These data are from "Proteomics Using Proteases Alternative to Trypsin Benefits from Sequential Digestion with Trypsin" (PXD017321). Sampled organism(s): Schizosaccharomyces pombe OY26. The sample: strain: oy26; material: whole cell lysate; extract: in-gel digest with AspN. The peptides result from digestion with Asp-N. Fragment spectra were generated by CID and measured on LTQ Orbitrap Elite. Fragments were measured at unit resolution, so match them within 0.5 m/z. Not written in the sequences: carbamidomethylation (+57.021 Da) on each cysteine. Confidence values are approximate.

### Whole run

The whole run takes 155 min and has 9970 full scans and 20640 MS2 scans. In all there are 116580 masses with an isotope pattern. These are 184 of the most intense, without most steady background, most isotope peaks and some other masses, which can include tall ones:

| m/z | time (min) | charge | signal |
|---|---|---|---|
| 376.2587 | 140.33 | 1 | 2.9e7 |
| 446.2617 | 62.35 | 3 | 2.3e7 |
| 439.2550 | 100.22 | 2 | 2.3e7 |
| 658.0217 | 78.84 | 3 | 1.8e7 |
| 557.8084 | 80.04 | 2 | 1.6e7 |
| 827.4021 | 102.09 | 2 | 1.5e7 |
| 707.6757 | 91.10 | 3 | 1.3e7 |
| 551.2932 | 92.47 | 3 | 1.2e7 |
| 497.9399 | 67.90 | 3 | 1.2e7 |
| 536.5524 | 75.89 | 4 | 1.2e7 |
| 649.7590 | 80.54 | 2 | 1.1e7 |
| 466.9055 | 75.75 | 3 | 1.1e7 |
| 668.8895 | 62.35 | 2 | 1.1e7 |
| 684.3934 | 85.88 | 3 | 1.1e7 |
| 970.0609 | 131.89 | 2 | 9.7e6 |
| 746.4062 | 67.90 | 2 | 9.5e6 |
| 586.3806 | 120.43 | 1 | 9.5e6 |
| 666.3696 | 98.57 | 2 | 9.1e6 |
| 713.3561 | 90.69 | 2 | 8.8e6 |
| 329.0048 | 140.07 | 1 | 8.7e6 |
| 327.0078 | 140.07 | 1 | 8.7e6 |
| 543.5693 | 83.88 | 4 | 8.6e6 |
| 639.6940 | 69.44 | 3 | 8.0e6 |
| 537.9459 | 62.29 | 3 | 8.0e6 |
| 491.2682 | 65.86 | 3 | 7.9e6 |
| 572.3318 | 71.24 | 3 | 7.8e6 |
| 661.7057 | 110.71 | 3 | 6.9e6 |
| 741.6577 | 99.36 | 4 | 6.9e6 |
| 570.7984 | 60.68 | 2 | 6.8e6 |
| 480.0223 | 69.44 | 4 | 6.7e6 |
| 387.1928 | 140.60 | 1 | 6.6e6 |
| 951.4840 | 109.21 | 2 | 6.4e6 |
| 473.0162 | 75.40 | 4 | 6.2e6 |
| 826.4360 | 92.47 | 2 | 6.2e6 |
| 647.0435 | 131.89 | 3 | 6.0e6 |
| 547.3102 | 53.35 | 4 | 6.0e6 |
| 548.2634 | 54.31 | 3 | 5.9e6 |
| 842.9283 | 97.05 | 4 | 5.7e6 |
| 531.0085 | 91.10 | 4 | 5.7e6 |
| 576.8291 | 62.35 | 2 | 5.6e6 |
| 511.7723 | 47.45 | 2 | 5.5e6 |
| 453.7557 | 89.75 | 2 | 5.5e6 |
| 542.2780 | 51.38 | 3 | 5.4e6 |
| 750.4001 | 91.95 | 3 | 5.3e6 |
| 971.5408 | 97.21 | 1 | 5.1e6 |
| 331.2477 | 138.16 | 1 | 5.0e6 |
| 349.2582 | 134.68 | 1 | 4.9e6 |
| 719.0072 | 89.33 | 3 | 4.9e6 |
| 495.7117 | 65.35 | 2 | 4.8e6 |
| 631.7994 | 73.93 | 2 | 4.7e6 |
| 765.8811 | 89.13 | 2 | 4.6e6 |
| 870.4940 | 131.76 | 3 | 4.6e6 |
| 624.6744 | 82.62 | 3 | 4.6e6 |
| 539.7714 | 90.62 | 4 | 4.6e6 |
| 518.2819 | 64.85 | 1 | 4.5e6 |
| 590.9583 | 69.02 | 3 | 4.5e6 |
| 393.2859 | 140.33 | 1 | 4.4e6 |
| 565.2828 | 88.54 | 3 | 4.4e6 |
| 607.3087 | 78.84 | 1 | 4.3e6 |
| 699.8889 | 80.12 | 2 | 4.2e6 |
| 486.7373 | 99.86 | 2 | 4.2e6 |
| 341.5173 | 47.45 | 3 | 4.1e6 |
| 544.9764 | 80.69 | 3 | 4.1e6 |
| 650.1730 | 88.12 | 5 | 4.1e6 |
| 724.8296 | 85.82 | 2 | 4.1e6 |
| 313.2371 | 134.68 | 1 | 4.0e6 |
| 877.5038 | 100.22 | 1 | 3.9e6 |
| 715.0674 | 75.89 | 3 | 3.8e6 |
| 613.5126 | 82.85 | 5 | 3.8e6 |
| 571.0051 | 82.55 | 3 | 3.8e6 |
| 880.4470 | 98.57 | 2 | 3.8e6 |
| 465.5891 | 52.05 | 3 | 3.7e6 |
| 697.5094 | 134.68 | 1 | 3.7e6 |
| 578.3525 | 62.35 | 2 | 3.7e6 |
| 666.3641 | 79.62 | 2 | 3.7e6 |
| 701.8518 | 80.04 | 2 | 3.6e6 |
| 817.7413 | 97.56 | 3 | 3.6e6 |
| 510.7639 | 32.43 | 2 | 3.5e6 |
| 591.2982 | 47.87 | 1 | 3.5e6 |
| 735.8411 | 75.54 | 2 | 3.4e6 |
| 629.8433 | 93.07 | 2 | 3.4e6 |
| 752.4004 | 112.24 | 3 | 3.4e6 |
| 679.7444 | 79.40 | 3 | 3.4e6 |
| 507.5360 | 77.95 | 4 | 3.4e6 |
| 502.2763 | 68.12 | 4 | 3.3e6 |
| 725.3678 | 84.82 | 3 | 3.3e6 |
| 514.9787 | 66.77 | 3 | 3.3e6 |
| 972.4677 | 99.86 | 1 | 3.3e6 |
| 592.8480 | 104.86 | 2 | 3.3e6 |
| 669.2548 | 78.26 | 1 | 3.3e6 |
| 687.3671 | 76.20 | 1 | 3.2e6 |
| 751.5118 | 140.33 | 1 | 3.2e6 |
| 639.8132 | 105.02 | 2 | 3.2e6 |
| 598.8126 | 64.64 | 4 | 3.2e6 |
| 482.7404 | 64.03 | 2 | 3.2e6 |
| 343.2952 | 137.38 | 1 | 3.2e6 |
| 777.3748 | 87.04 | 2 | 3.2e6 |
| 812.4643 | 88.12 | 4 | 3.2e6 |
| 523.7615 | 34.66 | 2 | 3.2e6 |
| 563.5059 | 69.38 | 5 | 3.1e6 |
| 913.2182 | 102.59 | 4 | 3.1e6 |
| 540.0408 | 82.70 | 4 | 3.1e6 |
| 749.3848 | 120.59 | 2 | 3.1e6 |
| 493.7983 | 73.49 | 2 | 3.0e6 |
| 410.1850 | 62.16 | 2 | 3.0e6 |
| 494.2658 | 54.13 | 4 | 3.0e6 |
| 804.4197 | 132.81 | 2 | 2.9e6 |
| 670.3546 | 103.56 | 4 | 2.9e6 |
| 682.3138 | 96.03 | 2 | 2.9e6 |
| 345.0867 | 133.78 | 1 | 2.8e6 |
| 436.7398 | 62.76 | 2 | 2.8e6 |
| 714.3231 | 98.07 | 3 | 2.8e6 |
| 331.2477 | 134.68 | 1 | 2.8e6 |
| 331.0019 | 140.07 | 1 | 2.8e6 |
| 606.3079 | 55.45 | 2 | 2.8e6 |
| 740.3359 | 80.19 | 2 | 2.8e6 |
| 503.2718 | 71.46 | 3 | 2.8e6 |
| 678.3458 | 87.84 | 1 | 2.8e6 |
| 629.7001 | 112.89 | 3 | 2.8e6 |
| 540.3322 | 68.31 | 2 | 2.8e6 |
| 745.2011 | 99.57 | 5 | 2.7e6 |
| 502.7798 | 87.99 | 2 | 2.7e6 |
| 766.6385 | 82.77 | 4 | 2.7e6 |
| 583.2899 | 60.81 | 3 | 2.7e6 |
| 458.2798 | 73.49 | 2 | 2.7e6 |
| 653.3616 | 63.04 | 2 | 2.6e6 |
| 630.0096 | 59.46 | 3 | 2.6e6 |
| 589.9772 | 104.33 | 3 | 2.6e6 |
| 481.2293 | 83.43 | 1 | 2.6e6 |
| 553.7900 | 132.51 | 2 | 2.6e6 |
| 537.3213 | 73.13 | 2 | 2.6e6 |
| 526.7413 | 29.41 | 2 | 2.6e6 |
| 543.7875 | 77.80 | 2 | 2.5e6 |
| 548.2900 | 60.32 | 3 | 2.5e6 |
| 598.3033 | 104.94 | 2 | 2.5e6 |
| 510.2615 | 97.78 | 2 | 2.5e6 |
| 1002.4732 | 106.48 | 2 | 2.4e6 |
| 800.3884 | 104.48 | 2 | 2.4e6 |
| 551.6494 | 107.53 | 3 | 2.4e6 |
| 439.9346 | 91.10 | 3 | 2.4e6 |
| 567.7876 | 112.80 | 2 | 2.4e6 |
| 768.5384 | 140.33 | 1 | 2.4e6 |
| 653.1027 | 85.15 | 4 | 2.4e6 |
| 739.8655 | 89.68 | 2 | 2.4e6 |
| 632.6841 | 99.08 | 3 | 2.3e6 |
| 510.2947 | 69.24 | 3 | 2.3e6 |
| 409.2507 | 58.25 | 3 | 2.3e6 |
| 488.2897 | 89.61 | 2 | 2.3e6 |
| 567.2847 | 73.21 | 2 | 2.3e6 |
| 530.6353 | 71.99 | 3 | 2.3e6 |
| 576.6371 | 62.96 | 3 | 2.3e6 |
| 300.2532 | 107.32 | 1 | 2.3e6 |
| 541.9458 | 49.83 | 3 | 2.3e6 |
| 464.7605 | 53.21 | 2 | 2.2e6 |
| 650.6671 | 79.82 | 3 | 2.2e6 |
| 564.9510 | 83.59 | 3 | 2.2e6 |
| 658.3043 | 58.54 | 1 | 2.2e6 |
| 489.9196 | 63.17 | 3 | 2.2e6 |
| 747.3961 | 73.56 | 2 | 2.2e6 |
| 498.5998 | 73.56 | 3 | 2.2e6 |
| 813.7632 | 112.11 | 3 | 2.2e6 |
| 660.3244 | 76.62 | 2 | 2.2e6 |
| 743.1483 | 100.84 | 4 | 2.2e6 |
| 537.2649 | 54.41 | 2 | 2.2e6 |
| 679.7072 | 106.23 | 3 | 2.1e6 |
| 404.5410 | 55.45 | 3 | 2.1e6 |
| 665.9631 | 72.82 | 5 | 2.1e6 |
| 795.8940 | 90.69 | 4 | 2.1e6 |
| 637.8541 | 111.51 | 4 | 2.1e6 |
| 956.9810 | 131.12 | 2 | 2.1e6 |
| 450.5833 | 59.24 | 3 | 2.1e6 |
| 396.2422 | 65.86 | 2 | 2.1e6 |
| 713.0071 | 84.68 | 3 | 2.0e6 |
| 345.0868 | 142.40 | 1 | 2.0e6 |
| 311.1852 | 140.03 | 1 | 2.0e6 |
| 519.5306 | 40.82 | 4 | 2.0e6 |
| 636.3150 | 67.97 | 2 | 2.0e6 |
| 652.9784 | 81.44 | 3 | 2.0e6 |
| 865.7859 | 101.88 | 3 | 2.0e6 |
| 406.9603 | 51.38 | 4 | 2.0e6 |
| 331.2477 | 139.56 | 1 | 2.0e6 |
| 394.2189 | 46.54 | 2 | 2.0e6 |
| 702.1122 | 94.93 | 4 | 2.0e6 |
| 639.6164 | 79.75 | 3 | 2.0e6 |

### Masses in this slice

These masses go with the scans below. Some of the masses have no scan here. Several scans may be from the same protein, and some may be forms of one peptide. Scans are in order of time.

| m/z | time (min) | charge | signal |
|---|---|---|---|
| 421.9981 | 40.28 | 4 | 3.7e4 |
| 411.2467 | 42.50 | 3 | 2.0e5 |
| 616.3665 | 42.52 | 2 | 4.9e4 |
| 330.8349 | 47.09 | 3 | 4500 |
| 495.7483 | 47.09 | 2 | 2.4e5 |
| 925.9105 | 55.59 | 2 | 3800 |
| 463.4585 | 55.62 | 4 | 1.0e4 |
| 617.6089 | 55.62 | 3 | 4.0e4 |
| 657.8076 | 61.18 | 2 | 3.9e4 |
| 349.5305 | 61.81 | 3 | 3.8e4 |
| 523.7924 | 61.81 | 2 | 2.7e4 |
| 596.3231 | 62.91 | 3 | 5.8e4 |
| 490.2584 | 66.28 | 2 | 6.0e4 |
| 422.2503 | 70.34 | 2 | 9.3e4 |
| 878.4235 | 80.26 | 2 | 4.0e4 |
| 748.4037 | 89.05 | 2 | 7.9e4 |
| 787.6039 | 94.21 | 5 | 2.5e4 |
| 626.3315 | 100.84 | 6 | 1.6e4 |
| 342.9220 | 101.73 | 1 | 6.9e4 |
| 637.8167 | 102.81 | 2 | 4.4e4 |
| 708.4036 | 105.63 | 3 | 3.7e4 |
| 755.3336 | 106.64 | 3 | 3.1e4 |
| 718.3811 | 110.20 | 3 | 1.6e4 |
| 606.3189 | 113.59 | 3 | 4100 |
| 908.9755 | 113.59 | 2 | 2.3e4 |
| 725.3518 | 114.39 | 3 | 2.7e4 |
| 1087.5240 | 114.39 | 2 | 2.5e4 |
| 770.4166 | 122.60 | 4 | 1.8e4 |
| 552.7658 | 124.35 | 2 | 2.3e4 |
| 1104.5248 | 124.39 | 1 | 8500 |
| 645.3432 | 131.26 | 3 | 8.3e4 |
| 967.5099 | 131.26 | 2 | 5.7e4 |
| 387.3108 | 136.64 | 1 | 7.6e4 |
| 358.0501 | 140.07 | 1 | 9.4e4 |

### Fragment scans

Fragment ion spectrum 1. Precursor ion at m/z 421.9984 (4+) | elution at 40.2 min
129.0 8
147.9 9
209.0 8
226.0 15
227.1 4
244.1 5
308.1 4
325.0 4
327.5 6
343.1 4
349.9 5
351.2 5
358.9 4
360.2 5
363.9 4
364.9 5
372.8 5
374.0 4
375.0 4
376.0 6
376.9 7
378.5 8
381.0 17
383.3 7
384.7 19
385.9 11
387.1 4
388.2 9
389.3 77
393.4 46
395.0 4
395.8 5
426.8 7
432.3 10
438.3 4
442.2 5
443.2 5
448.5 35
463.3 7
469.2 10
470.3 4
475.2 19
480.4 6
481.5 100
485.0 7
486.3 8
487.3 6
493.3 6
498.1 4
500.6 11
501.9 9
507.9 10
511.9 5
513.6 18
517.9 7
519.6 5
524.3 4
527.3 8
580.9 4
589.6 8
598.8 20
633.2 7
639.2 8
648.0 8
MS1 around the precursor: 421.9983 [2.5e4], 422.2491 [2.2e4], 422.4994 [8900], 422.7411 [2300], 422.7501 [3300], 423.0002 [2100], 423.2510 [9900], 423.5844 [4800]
Proposed peptides:
- DKVALRQLKGSNKVE [secure]
Protein: DNA-directed RNA polymerase I subunit rpa1 (rpa1, P15398)
Annotated peaks:
147.9 y1+
226.0 b2-H2O+
244.1 b2+
343.1 b3+
448.5 y12+++
481.5 y13+++
501.9 y9++
513.6 b14+++
527.3 b5+
598.8 b11++
633.2 y6+

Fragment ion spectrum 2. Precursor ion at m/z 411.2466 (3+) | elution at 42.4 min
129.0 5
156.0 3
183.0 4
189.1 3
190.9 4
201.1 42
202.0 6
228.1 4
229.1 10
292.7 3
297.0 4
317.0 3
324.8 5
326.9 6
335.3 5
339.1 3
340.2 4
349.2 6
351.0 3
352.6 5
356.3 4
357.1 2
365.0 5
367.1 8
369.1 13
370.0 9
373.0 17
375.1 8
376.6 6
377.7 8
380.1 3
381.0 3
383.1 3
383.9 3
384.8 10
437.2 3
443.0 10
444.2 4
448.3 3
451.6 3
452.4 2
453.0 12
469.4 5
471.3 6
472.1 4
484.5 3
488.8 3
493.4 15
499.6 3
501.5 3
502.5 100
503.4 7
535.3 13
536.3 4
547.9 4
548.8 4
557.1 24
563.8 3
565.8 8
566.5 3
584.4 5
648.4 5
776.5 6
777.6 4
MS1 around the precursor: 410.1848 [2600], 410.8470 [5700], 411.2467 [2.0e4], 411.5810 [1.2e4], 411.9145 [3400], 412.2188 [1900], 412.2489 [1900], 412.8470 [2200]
Proposed peptides:
- DIVKKISKAET [secure]
Protein: Peptidyl-prolyl cis-trans isomerase B (cyp4, O94273)
Annotated peaks:
201.1 a2+
229.1 b2+
373.0 y10+++
448.3 y4+
453.0 y8++
493.4 y9-H2O++
502.5 y9++
535.3 y5+
536.3 y5+ isotope
557.1 b10++
584.4 b5+
648.4 y6+
776.5 y7+

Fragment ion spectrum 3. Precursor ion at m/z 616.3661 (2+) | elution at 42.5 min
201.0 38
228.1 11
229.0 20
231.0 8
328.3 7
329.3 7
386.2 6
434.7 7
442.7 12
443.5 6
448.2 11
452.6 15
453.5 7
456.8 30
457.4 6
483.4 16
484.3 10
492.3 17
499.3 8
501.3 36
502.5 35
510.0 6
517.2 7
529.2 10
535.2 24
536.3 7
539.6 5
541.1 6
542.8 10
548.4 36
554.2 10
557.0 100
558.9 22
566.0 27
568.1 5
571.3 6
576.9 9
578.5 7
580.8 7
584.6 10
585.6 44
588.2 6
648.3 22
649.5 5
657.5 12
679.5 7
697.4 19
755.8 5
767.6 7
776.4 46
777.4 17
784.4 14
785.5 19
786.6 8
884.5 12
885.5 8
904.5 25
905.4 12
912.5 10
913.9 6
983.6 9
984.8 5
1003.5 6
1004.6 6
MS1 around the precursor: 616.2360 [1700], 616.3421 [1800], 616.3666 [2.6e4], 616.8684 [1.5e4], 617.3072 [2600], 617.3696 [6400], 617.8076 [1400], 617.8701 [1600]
The same neutral mass as scan 2, at another charge and at about the same time. Shared peaks include scan 2's b2+, b10++, y4+, y5+, y6+ and y7+.
Proposed peptides:
- DIVKKISKAET [secure]
Protein: Peptidyl-prolyl cis-trans isomerase B (cyp4, O94273)
Annotated peaks:
201.0 a2+
229.0 b2+
231.0 y2-H2O+
328.3 b3+
448.2 y4+
456.8 b8++
492.3 b9++
517.2 y5-H2O+
535.2 y5+
536.3 y5+ isotope
557.0 b10++
558.9 y10++
648.3 y6+
679.5 b6-H2O+
697.4 b6+
776.4 y7+
777.4 y7+ isotope
784.4 b7+
904.5 y8+
905.4 y8+ isotope
912.5 b8+
983.6 b9+
984.8 b9+ isotope
1003.5 y9+

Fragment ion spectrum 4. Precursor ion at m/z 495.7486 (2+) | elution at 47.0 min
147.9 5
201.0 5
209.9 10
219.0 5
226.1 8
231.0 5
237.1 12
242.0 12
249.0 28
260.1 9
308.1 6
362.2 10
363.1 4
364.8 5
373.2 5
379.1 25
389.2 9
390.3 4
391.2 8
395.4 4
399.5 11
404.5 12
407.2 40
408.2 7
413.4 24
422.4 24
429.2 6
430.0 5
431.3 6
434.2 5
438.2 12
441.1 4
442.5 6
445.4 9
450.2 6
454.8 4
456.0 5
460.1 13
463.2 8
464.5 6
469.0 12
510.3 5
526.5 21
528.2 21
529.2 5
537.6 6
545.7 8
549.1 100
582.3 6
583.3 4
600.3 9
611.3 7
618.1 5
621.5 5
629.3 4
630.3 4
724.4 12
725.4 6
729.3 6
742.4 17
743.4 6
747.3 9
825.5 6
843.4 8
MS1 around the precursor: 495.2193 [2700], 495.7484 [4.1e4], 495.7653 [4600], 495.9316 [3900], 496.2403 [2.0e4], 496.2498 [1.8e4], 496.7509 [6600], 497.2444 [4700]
Proposed peptides:
- DKFHTLTE [secure]
Protein: V-type proton ATPase catalytic subunit A (vma1, P31406)
Annotated peaks:
226.1 b2-H2O+
231.0 y2-H2O+
249.0 y2+
362.2 y3+
373.2 b3-H2O+
391.2 b3+
422.4 b7++
438.2 y7++
463.2 y4+
510.3 b4-H2O+
528.2 b4+
529.2 b4+ isotope
582.3 y5-H2O+
600.3 y5+
611.3 b5-H2O+
629.3 b5+
724.4 b6-H2O+
729.3 y6-H2O+
742.4 b6+
743.4 b6+ isotope
747.3 y6+
825.5 b7-H2O+
843.4 b7+

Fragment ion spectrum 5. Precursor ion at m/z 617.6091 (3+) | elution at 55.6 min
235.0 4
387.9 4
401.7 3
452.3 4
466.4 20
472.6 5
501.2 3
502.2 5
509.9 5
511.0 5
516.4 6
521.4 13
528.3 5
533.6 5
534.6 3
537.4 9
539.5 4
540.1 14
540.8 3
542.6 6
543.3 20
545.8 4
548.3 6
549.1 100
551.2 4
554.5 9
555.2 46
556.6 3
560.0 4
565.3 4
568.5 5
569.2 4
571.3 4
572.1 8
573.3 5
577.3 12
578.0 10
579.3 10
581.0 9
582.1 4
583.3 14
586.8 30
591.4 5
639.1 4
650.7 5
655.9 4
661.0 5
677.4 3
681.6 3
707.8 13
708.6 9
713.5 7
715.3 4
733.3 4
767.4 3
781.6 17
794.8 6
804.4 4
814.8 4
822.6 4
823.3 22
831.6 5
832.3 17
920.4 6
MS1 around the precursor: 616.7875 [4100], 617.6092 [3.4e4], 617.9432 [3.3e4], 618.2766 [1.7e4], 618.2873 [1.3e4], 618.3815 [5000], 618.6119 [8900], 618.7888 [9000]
Proposed peptides:
- DFCKNHESTTGHFTIG [secure]
Protein: Probable hydroxyacylglutathione hydrolase glo2 (glo2, Q9UT36)
Annotated peaks:
466.4 b7++
509.9 b8++
521.4 b13+++
549.1 b14-H2O+++
551.2 b4+
555.2 b14+++
579.3 y15+++
586.8 b15-H2O+++
707.8 b12++
781.6 b13++
794.8 y14++
823.3 b14-H2O++ or b14-NH3++
832.3 b14++
920.4 y9+

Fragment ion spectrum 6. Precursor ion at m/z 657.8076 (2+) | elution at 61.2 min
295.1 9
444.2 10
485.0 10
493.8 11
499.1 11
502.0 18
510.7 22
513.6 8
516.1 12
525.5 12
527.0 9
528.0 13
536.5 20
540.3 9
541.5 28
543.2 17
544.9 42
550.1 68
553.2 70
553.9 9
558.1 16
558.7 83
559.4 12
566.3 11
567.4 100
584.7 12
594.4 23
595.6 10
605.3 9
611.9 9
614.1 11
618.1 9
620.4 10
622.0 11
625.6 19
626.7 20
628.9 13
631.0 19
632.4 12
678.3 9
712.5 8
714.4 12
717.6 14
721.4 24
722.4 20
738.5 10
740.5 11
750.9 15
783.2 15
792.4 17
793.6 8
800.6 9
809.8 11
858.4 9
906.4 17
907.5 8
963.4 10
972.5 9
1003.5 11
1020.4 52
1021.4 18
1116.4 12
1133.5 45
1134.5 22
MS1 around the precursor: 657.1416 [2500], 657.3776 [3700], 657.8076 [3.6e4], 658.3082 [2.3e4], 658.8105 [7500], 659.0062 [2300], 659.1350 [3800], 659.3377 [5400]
Proposed peptides:
- DNLNHPTNGGLY [secure]
Protein: DNA-directed RNA polymerase I subunit rpa1 (rpa1, P15398)
Annotated peaks:
295.1 y2+
543.2 y10++
566.3 a5+
567.4 b11++
594.4 b5+
595.6 b5+ isotope
721.4 y7+
792.4 b7+
858.4 y8+
906.4 b8+
907.5 b8+ isotope
963.4 b9+
972.5 y9+
1003.5 b10-NH3+
1020.4 b10+
1021.4 b10+ isotope
1133.5 b11+
1134.5 b11+ isotope

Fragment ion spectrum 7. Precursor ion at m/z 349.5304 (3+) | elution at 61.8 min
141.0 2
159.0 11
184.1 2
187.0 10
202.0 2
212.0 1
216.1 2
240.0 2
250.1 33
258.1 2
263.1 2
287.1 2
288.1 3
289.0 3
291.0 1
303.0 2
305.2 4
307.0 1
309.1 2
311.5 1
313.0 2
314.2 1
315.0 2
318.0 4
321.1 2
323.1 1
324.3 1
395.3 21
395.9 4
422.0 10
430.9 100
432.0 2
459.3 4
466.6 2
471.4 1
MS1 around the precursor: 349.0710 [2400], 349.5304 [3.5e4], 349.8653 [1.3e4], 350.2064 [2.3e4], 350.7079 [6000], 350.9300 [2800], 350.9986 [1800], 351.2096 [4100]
Proposed peptides:
- DAATLMRIR [secure]
Protein: DNA-directed RNA polymerase I subunit rpa1 (rpa1, P15398)
Annotated peaks:
159.0 a2+
187.0 b2+
395.3 y6++
422.0 y7-H2O++
430.9 y7++

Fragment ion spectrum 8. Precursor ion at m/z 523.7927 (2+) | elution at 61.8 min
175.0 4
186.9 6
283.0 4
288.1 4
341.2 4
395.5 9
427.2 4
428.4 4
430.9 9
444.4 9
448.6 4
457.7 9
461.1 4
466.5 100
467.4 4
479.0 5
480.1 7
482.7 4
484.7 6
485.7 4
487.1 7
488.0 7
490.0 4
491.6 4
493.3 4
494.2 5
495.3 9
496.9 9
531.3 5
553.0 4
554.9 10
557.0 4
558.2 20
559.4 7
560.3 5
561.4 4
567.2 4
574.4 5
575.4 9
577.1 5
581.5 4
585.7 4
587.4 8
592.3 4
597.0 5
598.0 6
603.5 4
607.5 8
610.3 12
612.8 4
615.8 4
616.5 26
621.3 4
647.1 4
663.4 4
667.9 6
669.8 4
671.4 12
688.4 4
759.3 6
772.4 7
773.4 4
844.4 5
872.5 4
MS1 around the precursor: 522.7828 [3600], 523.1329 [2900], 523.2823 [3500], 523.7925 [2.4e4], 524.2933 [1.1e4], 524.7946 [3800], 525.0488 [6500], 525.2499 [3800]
The same neutral mass as scan 7, in a different charge state and at about the same time. Shared peaks include that scan's b2+, y6++ and y7++.
Proposed peptides:
- DAATLMRIR [secure]
Protein: DNA-directed RNA polymerase I subunit rpa1 (rpa1, P15398)
Annotated peaks:
175.0 y1+
186.9 b2+
341.2 b4-H2O+
395.5 y6++
430.9 y7++
444.4 y3+
466.5 y8++
558.2 y4-NH3+
559.4 y4-NH3+ isotope
575.4 y4+
671.4 y5-NH3+
688.4 y5+
759.3 b7+
872.5 b8+

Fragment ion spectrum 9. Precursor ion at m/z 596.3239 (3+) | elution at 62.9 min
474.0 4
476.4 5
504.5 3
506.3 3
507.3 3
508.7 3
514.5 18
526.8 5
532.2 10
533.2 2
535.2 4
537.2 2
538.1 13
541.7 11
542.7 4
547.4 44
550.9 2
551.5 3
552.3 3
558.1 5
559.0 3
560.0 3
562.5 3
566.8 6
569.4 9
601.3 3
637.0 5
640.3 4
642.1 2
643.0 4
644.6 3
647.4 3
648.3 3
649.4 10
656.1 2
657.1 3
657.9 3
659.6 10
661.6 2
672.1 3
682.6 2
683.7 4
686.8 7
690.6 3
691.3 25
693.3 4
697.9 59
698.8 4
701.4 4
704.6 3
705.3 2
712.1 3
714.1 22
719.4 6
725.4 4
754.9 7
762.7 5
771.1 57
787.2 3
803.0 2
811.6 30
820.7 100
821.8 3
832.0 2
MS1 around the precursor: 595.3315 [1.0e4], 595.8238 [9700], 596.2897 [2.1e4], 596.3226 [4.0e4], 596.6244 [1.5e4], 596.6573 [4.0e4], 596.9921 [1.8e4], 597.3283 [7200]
Proposed peptides:
- DVKIIKSGQLSQENVE [secure]
Protein: Peptidyl-prolyl cis-trans isomerase B (cyp4, O94273)
Annotated peaks:
514.5 b14+++
547.4 b15+++
569.4 b5+
649.4 b12++
714.1 b13++ or y13-H2O++
771.1 b14++
811.6 b15-H2O++
820.7 b15++

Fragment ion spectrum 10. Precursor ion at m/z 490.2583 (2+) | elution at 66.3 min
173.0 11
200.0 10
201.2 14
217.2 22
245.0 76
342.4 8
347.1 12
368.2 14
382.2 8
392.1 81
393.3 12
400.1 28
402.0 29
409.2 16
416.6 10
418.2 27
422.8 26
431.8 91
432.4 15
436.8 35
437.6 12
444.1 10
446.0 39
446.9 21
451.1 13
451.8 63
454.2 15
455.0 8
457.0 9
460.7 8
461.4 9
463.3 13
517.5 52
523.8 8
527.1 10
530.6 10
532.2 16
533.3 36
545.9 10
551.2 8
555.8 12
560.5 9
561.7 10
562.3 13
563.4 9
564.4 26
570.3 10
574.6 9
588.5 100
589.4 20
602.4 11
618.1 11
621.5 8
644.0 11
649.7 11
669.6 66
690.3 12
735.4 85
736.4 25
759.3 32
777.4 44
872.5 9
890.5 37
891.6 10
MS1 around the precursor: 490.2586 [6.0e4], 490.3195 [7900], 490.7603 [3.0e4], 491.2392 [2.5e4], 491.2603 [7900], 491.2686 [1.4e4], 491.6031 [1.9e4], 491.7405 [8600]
Proposed peptides:
- DEFVAKSIA [probable]
- DEFAVKSIA [outside chance]
Protein: DNA-directed RNA polymerase I subunit rpa1 (rpa1, P15398)
Annotated peaks, assuming the first:
245.0 b2+
368.2 y7++
392.1 b3+
393.3 b3+ isotope
418.2 y4+
446.0 b8++
562.3 b5+
570.3 y6-H2O+
588.5 y6+
589.4 y6+ isotope
690.3 b6+
735.4 y7+
736.4 y7+ isotope
759.3 b7-H2O+
777.4 b7+
872.5 b8-H2O+
890.5 b8+
891.6 b8+ isotope

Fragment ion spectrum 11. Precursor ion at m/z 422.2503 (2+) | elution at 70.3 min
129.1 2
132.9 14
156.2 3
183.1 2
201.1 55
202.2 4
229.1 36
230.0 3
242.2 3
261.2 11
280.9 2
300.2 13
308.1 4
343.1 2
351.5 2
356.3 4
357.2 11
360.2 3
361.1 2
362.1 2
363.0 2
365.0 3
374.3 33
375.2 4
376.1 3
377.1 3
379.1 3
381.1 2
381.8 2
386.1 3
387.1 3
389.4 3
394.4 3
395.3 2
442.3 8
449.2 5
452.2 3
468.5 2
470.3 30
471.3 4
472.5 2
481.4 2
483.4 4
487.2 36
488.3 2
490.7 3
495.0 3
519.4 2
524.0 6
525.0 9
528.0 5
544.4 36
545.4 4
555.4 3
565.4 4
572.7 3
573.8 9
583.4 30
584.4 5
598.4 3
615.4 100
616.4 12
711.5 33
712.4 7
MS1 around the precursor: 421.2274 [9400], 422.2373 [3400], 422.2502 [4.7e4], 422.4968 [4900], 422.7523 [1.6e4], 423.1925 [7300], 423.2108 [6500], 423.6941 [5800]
Proposed peptides:
- DIAGIIKN [secure]
Protein: V-type proton ATPase catalytic subunit A (vma1, P31406)
Annotated peaks:
132.9 y1+
201.1 a2+
229.1 b2+
261.2 y2+
300.2 b3+
357.2 b4+
374.3 y3+
375.2 y3+ isotope
442.3 a5+
452.2 b5-H2O+
470.3 b5+
471.3 b5+ isotope
487.2 y4+
488.3 y4+ isotope
544.4 y5+
545.4 y5+ isotope
555.4 a6+
565.4 b6-H2O+
583.4 b6+
584.4 b6+ isotope
598.4 y6-NH3+
615.4 y6+
616.4 y6+ isotope
711.5 b7+
712.4 b7+ isotope

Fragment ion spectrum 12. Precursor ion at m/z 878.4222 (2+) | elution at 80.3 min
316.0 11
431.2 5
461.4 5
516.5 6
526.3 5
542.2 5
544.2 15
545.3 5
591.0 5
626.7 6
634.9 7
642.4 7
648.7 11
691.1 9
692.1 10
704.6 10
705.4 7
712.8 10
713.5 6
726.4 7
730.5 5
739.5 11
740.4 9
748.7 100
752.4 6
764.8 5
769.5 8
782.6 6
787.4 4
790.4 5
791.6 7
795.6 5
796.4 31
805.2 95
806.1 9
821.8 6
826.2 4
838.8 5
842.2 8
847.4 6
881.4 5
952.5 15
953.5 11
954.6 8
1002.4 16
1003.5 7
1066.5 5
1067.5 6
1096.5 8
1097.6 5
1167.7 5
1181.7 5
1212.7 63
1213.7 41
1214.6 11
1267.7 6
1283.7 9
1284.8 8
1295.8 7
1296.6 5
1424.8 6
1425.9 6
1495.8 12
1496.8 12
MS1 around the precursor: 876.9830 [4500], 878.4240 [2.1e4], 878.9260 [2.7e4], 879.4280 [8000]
Proposed peptides:
- DIDEAPIEGRAQEALE [secure]
Protein: DNA-directed RNA polymerase I subunit rpa1 (rpa1, P15398)
Annotated peaks:
316.0 a3+
461.4 y4+
526.3 b5-H2O+
544.2 b5+
545.3 b5+ isotope
648.7 b12++
712.8 b13++
726.4 a7+
748.7 b14++
805.2 b15++
1002.4 y9+
1003.5 y9+ isotope
1096.5 b10+
1167.7 b11+
1212.7 y11+
1213.7 y11+ isotope
1267.7 a12+
1283.7 y12+
1284.8 y12+ isotope
1295.8 b12+
1296.6 b12+ isotope
1424.8 b13+
1425.9 b13+ isotope
1495.8 b14+
1496.8 b14+ isotope

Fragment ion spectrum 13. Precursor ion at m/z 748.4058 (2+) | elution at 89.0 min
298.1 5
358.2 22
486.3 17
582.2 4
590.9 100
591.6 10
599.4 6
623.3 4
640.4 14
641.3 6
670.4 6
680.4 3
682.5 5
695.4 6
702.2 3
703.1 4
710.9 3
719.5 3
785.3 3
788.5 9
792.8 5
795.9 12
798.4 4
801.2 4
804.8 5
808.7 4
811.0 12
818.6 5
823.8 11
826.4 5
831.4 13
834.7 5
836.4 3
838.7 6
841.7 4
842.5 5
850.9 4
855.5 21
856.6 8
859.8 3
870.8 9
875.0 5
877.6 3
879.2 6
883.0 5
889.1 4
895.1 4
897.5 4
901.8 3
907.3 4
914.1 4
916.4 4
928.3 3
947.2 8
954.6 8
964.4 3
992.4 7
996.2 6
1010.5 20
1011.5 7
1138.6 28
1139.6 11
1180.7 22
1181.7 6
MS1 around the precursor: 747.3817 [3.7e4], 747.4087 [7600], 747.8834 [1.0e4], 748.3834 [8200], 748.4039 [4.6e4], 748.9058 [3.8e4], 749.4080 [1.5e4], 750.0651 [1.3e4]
Proposed peptides:
- DTVPEVGQALKPLE [secure]
Protein: DNA-directed RNA polymerase I subunit rpa1 (rpa1, P15398)
Annotated peaks:
298.1 b3-H2O+
358.2 y3+
486.3 y4+
590.9 y11++
599.4 y5+
623.3 b6-H2O+
640.4 y12++
641.3 b6+
670.4 y6+
680.4 b7-H2O+
826.4 b8+
855.5 y8+
856.6 y8+ isotope
897.5 b9+
954.6 y9+
992.4 b10-H2O+
1010.5 b10+
1011.5 b10+ isotope
1138.6 b11+
1139.6 b11+ isotope
1180.7 y11+
1181.7 y11+ isotope

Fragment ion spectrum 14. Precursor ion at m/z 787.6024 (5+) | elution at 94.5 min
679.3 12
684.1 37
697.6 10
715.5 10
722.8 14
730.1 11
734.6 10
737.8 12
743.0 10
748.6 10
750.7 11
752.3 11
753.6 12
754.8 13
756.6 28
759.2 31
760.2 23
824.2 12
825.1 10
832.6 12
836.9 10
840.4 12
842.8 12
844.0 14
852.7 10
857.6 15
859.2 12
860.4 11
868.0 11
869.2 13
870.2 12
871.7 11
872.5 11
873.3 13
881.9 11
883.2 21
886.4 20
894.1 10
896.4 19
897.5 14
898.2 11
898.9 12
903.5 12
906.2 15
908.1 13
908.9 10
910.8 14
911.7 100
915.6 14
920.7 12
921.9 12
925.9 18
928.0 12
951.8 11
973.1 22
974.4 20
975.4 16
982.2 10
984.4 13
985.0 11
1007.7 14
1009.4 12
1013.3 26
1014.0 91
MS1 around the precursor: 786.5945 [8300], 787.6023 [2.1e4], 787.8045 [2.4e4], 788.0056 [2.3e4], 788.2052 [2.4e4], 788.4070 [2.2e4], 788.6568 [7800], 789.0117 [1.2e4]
Proposed peptides: not identified

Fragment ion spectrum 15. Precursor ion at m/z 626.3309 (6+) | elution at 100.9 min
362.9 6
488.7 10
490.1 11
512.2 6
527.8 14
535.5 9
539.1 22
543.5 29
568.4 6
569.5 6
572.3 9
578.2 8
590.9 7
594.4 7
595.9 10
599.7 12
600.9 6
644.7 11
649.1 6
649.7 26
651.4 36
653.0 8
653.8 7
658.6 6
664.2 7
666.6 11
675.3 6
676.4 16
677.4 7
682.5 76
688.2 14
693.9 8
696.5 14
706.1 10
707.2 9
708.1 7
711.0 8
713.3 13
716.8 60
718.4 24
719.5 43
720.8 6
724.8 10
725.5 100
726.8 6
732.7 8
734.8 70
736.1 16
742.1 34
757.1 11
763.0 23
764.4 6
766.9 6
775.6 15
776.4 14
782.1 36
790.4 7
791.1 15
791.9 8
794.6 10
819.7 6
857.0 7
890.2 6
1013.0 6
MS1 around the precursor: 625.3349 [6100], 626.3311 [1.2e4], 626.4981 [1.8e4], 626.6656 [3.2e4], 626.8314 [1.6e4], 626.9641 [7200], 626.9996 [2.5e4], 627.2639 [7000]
Proposed peptides:
- DEKKFNPFMCLGLESVQKAVGSSDPITVMKKLR [secure]
Protein: Probable hydroxyacylglutathione hydrolase glo2 (glo2, Q9UT36)
Annotated peaks:
543.5 y9++
569.5 b9++
644.7 y11++
675.3 y5+
682.5 y19+++
706.1 b11++
716.8 y13++
718.4 b18+++
725.5 y20+++ or b12-H2O++
734.8 b12++
742.1 b19+++
763.0 y21+++
782.1 y22+++
791.1 b13++

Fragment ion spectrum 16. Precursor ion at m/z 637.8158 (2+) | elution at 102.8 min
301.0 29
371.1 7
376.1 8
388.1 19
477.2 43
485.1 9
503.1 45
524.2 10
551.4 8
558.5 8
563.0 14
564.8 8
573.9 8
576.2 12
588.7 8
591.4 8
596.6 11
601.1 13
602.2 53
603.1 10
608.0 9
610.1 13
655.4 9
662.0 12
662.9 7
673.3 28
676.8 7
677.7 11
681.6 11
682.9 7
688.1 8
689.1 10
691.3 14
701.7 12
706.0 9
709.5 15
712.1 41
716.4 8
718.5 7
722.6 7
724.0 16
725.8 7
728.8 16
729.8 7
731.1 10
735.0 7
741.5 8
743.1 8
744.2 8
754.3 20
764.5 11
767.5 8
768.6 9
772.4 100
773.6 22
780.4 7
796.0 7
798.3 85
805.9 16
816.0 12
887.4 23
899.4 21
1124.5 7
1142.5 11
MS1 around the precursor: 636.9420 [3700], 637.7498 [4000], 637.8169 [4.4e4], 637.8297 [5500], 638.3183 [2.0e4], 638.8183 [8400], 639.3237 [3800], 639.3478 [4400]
Proposed peptides:
- DIFTPVVDSPAN [secure]
Protein: DNA-directed RNA polymerase I subunit rpa1 (rpa1, P15398)
Annotated peaks:
301.0 y3+
371.1 y4-NH3+
376.1 b3+
388.1 y4+
477.2 b4+
503.1 y5+
602.2 y6+
603.1 y6+ isotope
673.3 b6+
754.3 b7-H2O+
772.4 b7+
780.4 y8-H2O+
798.3 y8+
887.4 b8+
899.4 y9+
1124.5 b11-H2O+
1142.5 b11+

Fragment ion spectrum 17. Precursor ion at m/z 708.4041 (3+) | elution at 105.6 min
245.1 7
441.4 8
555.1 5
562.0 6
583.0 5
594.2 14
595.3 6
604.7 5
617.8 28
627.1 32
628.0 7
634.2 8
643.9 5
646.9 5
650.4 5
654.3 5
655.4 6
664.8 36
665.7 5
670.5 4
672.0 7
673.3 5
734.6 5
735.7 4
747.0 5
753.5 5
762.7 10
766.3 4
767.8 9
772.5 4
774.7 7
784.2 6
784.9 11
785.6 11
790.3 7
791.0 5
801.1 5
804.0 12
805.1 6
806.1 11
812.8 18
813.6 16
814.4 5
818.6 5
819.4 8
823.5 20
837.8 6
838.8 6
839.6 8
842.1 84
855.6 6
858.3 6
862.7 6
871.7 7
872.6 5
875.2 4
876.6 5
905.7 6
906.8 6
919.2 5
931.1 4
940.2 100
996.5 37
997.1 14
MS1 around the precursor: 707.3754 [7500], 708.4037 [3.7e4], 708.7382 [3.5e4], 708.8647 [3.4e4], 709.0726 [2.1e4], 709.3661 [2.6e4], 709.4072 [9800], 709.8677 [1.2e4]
Proposed peptides:
- DVDDVEKISVKQIVNPVLL [secure]
Protein: DNA-directed RNA polymerase I subunit rpa1 (rpa1, P15398)
Annotated peaks:
245.1 y2+
441.4 y4+
594.2 b16+++
627.1 b17+++
654.3 y6+
664.8 b18+++
673.3 b6+
767.8 y7+
784.9 b14++
842.1 b15++
940.2 b17++
996.5 b18++

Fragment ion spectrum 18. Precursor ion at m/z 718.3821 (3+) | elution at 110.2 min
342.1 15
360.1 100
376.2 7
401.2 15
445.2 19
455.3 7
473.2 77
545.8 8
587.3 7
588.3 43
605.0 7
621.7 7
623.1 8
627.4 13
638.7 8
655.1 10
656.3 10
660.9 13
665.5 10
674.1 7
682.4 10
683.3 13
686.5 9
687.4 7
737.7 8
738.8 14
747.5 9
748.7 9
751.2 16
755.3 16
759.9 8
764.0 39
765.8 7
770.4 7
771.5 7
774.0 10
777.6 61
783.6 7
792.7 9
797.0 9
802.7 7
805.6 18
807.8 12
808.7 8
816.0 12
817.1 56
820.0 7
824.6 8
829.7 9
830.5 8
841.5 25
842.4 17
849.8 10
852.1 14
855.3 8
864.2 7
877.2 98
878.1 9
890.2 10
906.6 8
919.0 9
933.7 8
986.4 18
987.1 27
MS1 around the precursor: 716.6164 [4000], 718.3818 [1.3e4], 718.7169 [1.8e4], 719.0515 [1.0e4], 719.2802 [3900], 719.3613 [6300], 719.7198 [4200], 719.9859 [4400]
Proposed peptides:
- (ac)-MNIAQPVSSEIKSVKFGIY [probable]
Protein: DNA-directed RNA polymerase I subunit rpa1 (rpa1, P15398)
Annotated peaks:
401.2 b3+
455.3 b4-NH3+
627.4 y5+
660.9 y18+++
764.0 b14++
777.6 y14++
841.5 y15++
877.2 y16++
933.7 y17++
986.4 b18++

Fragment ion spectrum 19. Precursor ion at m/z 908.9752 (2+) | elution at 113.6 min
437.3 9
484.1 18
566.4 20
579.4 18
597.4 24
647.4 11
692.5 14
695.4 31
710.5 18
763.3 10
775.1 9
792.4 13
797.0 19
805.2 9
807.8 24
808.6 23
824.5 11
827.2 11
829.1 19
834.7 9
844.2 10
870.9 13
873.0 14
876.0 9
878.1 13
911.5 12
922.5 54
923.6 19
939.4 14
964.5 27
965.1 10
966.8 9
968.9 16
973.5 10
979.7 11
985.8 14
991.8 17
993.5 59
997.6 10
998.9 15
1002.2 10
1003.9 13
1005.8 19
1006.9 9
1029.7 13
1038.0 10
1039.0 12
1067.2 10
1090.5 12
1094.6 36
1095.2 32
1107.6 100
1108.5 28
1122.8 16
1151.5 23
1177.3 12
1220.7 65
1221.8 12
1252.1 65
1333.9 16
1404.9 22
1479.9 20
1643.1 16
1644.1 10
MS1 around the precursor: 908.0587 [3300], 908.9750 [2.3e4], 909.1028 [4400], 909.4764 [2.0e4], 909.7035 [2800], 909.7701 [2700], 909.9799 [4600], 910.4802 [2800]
Proposed peptides:
- DSPIALLNANLEEVYR [secure]
Protein: DNA-directed RNA polymerase I subunit rpa1 (rpa1, P15398)
Annotated peaks:
437.3 y3+
484.1 b5+
566.4 y4+
579.4 b6-H2O+
597.4 b6+
692.5 b7-H2O+
695.4 y5+
710.5 b7+
824.5 b8+
922.5 y7+
923.6 y7+ isotope
993.5 y8+
1090.5 y9-NH3+
1107.6 y9+
1108.5 y9+ isotope
1122.8 b11+
1220.7 y10+
1221.8 y10+ isotope
1333.9 y11+
1404.9 y12+
1479.9 b14+
1643.1 b15+
1644.1 b15+ isotope

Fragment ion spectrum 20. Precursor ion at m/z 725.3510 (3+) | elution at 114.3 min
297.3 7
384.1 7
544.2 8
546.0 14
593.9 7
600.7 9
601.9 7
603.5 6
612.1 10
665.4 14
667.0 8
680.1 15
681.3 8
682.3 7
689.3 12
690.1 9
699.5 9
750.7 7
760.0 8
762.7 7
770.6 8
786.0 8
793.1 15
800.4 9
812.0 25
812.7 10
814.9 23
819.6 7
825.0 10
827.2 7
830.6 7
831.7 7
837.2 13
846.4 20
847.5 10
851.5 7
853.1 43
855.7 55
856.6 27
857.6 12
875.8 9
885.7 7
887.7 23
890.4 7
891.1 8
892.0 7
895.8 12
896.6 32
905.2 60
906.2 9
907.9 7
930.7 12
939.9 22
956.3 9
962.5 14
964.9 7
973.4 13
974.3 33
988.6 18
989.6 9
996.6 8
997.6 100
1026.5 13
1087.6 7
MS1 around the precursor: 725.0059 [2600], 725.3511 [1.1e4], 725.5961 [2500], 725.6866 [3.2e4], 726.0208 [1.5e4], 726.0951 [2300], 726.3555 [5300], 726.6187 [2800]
Proposed peptides:
- DIAGIIKNDFLQQNGYSDY [secure]
Protein: V-type proton ATPase catalytic subunit A (vma1, P31406)
Annotated peaks:
297.3 y2+
384.1 y3+
600.7 b11++
786.0 b14++
846.4 y7+
847.5 y7+ isotope
853.1 y14++
895.8 b16++
939.9 b17++
956.3 y8-H2O+
973.4 y17++
974.3 y8+

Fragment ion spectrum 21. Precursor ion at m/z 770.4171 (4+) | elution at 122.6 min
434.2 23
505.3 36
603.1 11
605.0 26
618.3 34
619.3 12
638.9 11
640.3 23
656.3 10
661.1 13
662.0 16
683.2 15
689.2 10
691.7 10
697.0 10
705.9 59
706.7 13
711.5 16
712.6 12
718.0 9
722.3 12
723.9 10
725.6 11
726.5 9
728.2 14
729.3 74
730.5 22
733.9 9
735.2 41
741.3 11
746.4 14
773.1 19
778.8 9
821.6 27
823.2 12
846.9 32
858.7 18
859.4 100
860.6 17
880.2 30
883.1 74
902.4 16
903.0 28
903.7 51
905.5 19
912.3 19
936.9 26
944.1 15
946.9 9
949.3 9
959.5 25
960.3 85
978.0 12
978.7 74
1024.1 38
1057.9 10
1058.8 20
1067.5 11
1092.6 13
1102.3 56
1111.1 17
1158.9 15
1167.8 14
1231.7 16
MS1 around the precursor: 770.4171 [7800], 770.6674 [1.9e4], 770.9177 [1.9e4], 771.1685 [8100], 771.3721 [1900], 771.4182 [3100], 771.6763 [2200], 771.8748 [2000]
Proposed peptides:
- DEVHENIQNELLTRILQSSIQIASLSK [secure]
Protein: DNA-directed RNA polymerase I subunit rpa1 (rpa1, P15398)
Annotated peaks:
434.2 y4+
505.3 y5+
605.0 b10++
618.3 y6+
619.3 y6+ isotope
718.0 b12++
746.4 y7+
823.2 y15++
859.4 y8+
860.6 y8+ isotope
903.0 b15++
959.5 b16++
1057.9 y19++ or b18-H2O++

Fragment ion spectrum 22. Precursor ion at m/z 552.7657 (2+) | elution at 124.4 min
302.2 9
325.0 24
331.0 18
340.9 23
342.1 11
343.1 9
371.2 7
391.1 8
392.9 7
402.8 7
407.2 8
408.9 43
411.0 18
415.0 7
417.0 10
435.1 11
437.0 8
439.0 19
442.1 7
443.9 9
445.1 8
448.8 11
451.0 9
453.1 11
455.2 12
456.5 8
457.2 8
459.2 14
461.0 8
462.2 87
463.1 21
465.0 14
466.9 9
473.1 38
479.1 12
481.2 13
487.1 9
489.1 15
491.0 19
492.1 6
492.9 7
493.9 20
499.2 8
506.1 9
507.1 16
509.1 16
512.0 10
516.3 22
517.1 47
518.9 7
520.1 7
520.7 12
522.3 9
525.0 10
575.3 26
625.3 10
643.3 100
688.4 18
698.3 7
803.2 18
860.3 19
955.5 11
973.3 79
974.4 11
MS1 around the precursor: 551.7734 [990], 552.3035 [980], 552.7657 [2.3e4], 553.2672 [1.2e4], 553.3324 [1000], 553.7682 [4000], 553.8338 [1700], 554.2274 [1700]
Proposed peptides:
- DDGELLCGIL [secure]
Protein: DNA-directed RNA polymerase I subunit rpa1 (rpa1, P15398)
Annotated peaks:
302.2 y3+
417.0 b4+
462.2 y4+
463.1 y4+ isotope
575.3 y5+
625.3 b6-H2O+
643.3 b6+
688.4 y6+
803.2 b7+
860.3 b8+
955.5 b9-H2O+
973.3 b9+
974.4 b9+ isotope

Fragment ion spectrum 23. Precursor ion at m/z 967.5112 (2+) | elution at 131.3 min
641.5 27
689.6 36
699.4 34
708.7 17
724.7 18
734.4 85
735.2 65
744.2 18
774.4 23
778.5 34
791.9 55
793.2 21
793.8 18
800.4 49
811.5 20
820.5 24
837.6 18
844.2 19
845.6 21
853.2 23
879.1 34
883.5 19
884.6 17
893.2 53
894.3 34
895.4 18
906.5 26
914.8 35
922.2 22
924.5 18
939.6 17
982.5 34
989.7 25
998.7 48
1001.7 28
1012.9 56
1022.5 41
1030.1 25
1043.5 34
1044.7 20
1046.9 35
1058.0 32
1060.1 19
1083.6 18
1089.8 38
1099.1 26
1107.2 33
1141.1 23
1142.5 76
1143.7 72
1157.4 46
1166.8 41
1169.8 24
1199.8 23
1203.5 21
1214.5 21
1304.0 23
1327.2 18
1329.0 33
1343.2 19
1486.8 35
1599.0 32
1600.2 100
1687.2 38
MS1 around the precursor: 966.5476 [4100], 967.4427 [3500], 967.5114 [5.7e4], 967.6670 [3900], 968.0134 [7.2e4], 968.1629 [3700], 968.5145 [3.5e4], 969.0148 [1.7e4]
Proposed peptides:
- DSMLEIIQLVGKSALSET [probable]
Protein: V-type proton ATPase catalytic subunit A (vma1, P31406)
Annotated peaks:
744.2 y14++
774.4 a7+ or y8-H2O+
1043.5 b9+
1142.5 b10+

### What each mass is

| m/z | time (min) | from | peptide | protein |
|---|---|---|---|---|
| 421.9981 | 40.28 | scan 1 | DKVALRQLKGSNKVE | rpa1 |
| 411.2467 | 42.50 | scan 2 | DIVKKISKAET | cyp4 |
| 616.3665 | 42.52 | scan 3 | DIVKKISKAET | cyp4 |
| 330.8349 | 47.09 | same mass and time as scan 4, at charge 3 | DKFHTLTE | vma1 |
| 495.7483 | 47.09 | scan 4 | DKFHTLTE | vma1 |
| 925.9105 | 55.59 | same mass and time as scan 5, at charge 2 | DFCKNHESTTGHFTIG | glo2 |
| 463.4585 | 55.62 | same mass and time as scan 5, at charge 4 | DFCKNHESTTGHFTIG | glo2 |
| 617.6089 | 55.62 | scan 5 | DFCKNHESTTGHFTIG | glo2 |
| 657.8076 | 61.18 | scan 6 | DNLNHPTNGGLY | rpa1 |
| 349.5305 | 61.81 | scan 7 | DAATLMRIR | rpa1 |
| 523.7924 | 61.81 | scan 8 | DAATLMRIR | rpa1 |
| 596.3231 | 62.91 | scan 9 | DVKIIKSGQLSQENVE | cyp4 |
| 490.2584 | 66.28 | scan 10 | DEFVAKSIA | rpa1 |
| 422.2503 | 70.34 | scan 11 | DIAGIIKN | vma1 |
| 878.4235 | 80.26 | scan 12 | DIDEAPIEGRAQEALE | rpa1 |
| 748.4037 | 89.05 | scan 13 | DTVPEVGQALKPLE | rpa1 |
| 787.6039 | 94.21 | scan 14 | no label | - |
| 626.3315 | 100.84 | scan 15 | DEKKFNPFMCLGLESVQKAVGSSDPITVMKKLR | glo2 |
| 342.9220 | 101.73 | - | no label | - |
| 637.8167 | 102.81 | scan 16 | DIFTPVVDSPAN | rpa1 |
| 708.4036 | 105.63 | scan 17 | DVDDVEKISVKQIVNPVLL | rpa1 |
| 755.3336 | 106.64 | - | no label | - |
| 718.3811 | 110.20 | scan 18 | (ac)-MNIAQPVSSEIKSVKFGIY | rpa1 |
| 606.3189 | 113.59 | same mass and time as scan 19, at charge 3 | DSPIALLNANLEEVYR | rpa1 |
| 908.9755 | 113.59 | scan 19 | DSPIALLNANLEEVYR | rpa1 |
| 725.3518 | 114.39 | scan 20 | DIAGIIKNDFLQQNGYSDY | vma1 |
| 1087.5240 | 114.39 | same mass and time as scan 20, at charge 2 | DIAGIIKNDFLQQNGYSDY | vma1 |
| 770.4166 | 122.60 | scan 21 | DEVHENIQNELLTRILQSSIQIASLSK | rpa1 |
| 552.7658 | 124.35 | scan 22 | DDGELLCGIL | rpa1 |
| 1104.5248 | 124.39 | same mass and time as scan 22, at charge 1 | DDGELLCGIL | rpa1 |
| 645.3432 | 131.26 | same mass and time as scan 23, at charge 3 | DSMLEIIQLVGKSALSET | vma1 |
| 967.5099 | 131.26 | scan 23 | DSMLEIIQLVGKSALSET | vma1 |
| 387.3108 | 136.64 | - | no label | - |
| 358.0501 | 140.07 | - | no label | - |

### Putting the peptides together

- Scans 1, 6, 7, 8, 10, 12, 13, 16, 17, 18, 19, 21 and 22: 12 peptides of DNA-directed RNA polymerase I subunit rpa1 (rpa1, P15398). These scans cover residues 1-50, 174-191, 380-406, 787-796, 882-897, 1353-1382, 1410-1424 and 1678-1689 of its 1689 residues.
- Scans 2, 3 and 9: 2 peptides of Peptidyl-prolyl cis-trans isomerase B (cyp4, O94273). These scans cover residues 160-170 and 179-194 of its 201 residues.
- Scans 4, 11, 20 and 23: 4 peptides of V-type proton ATPase catalytic subunit A (vma1, P31406). These scans cover residues 495-512, 518-536 and 612-619 of its 619 residues.
- Scans 5 and 15: 2 peptides of Probable hydroxyacylglutathione hydrolase glo2 (glo2, Q9UT36). These scans cover residues 202-250 of its 256 residues.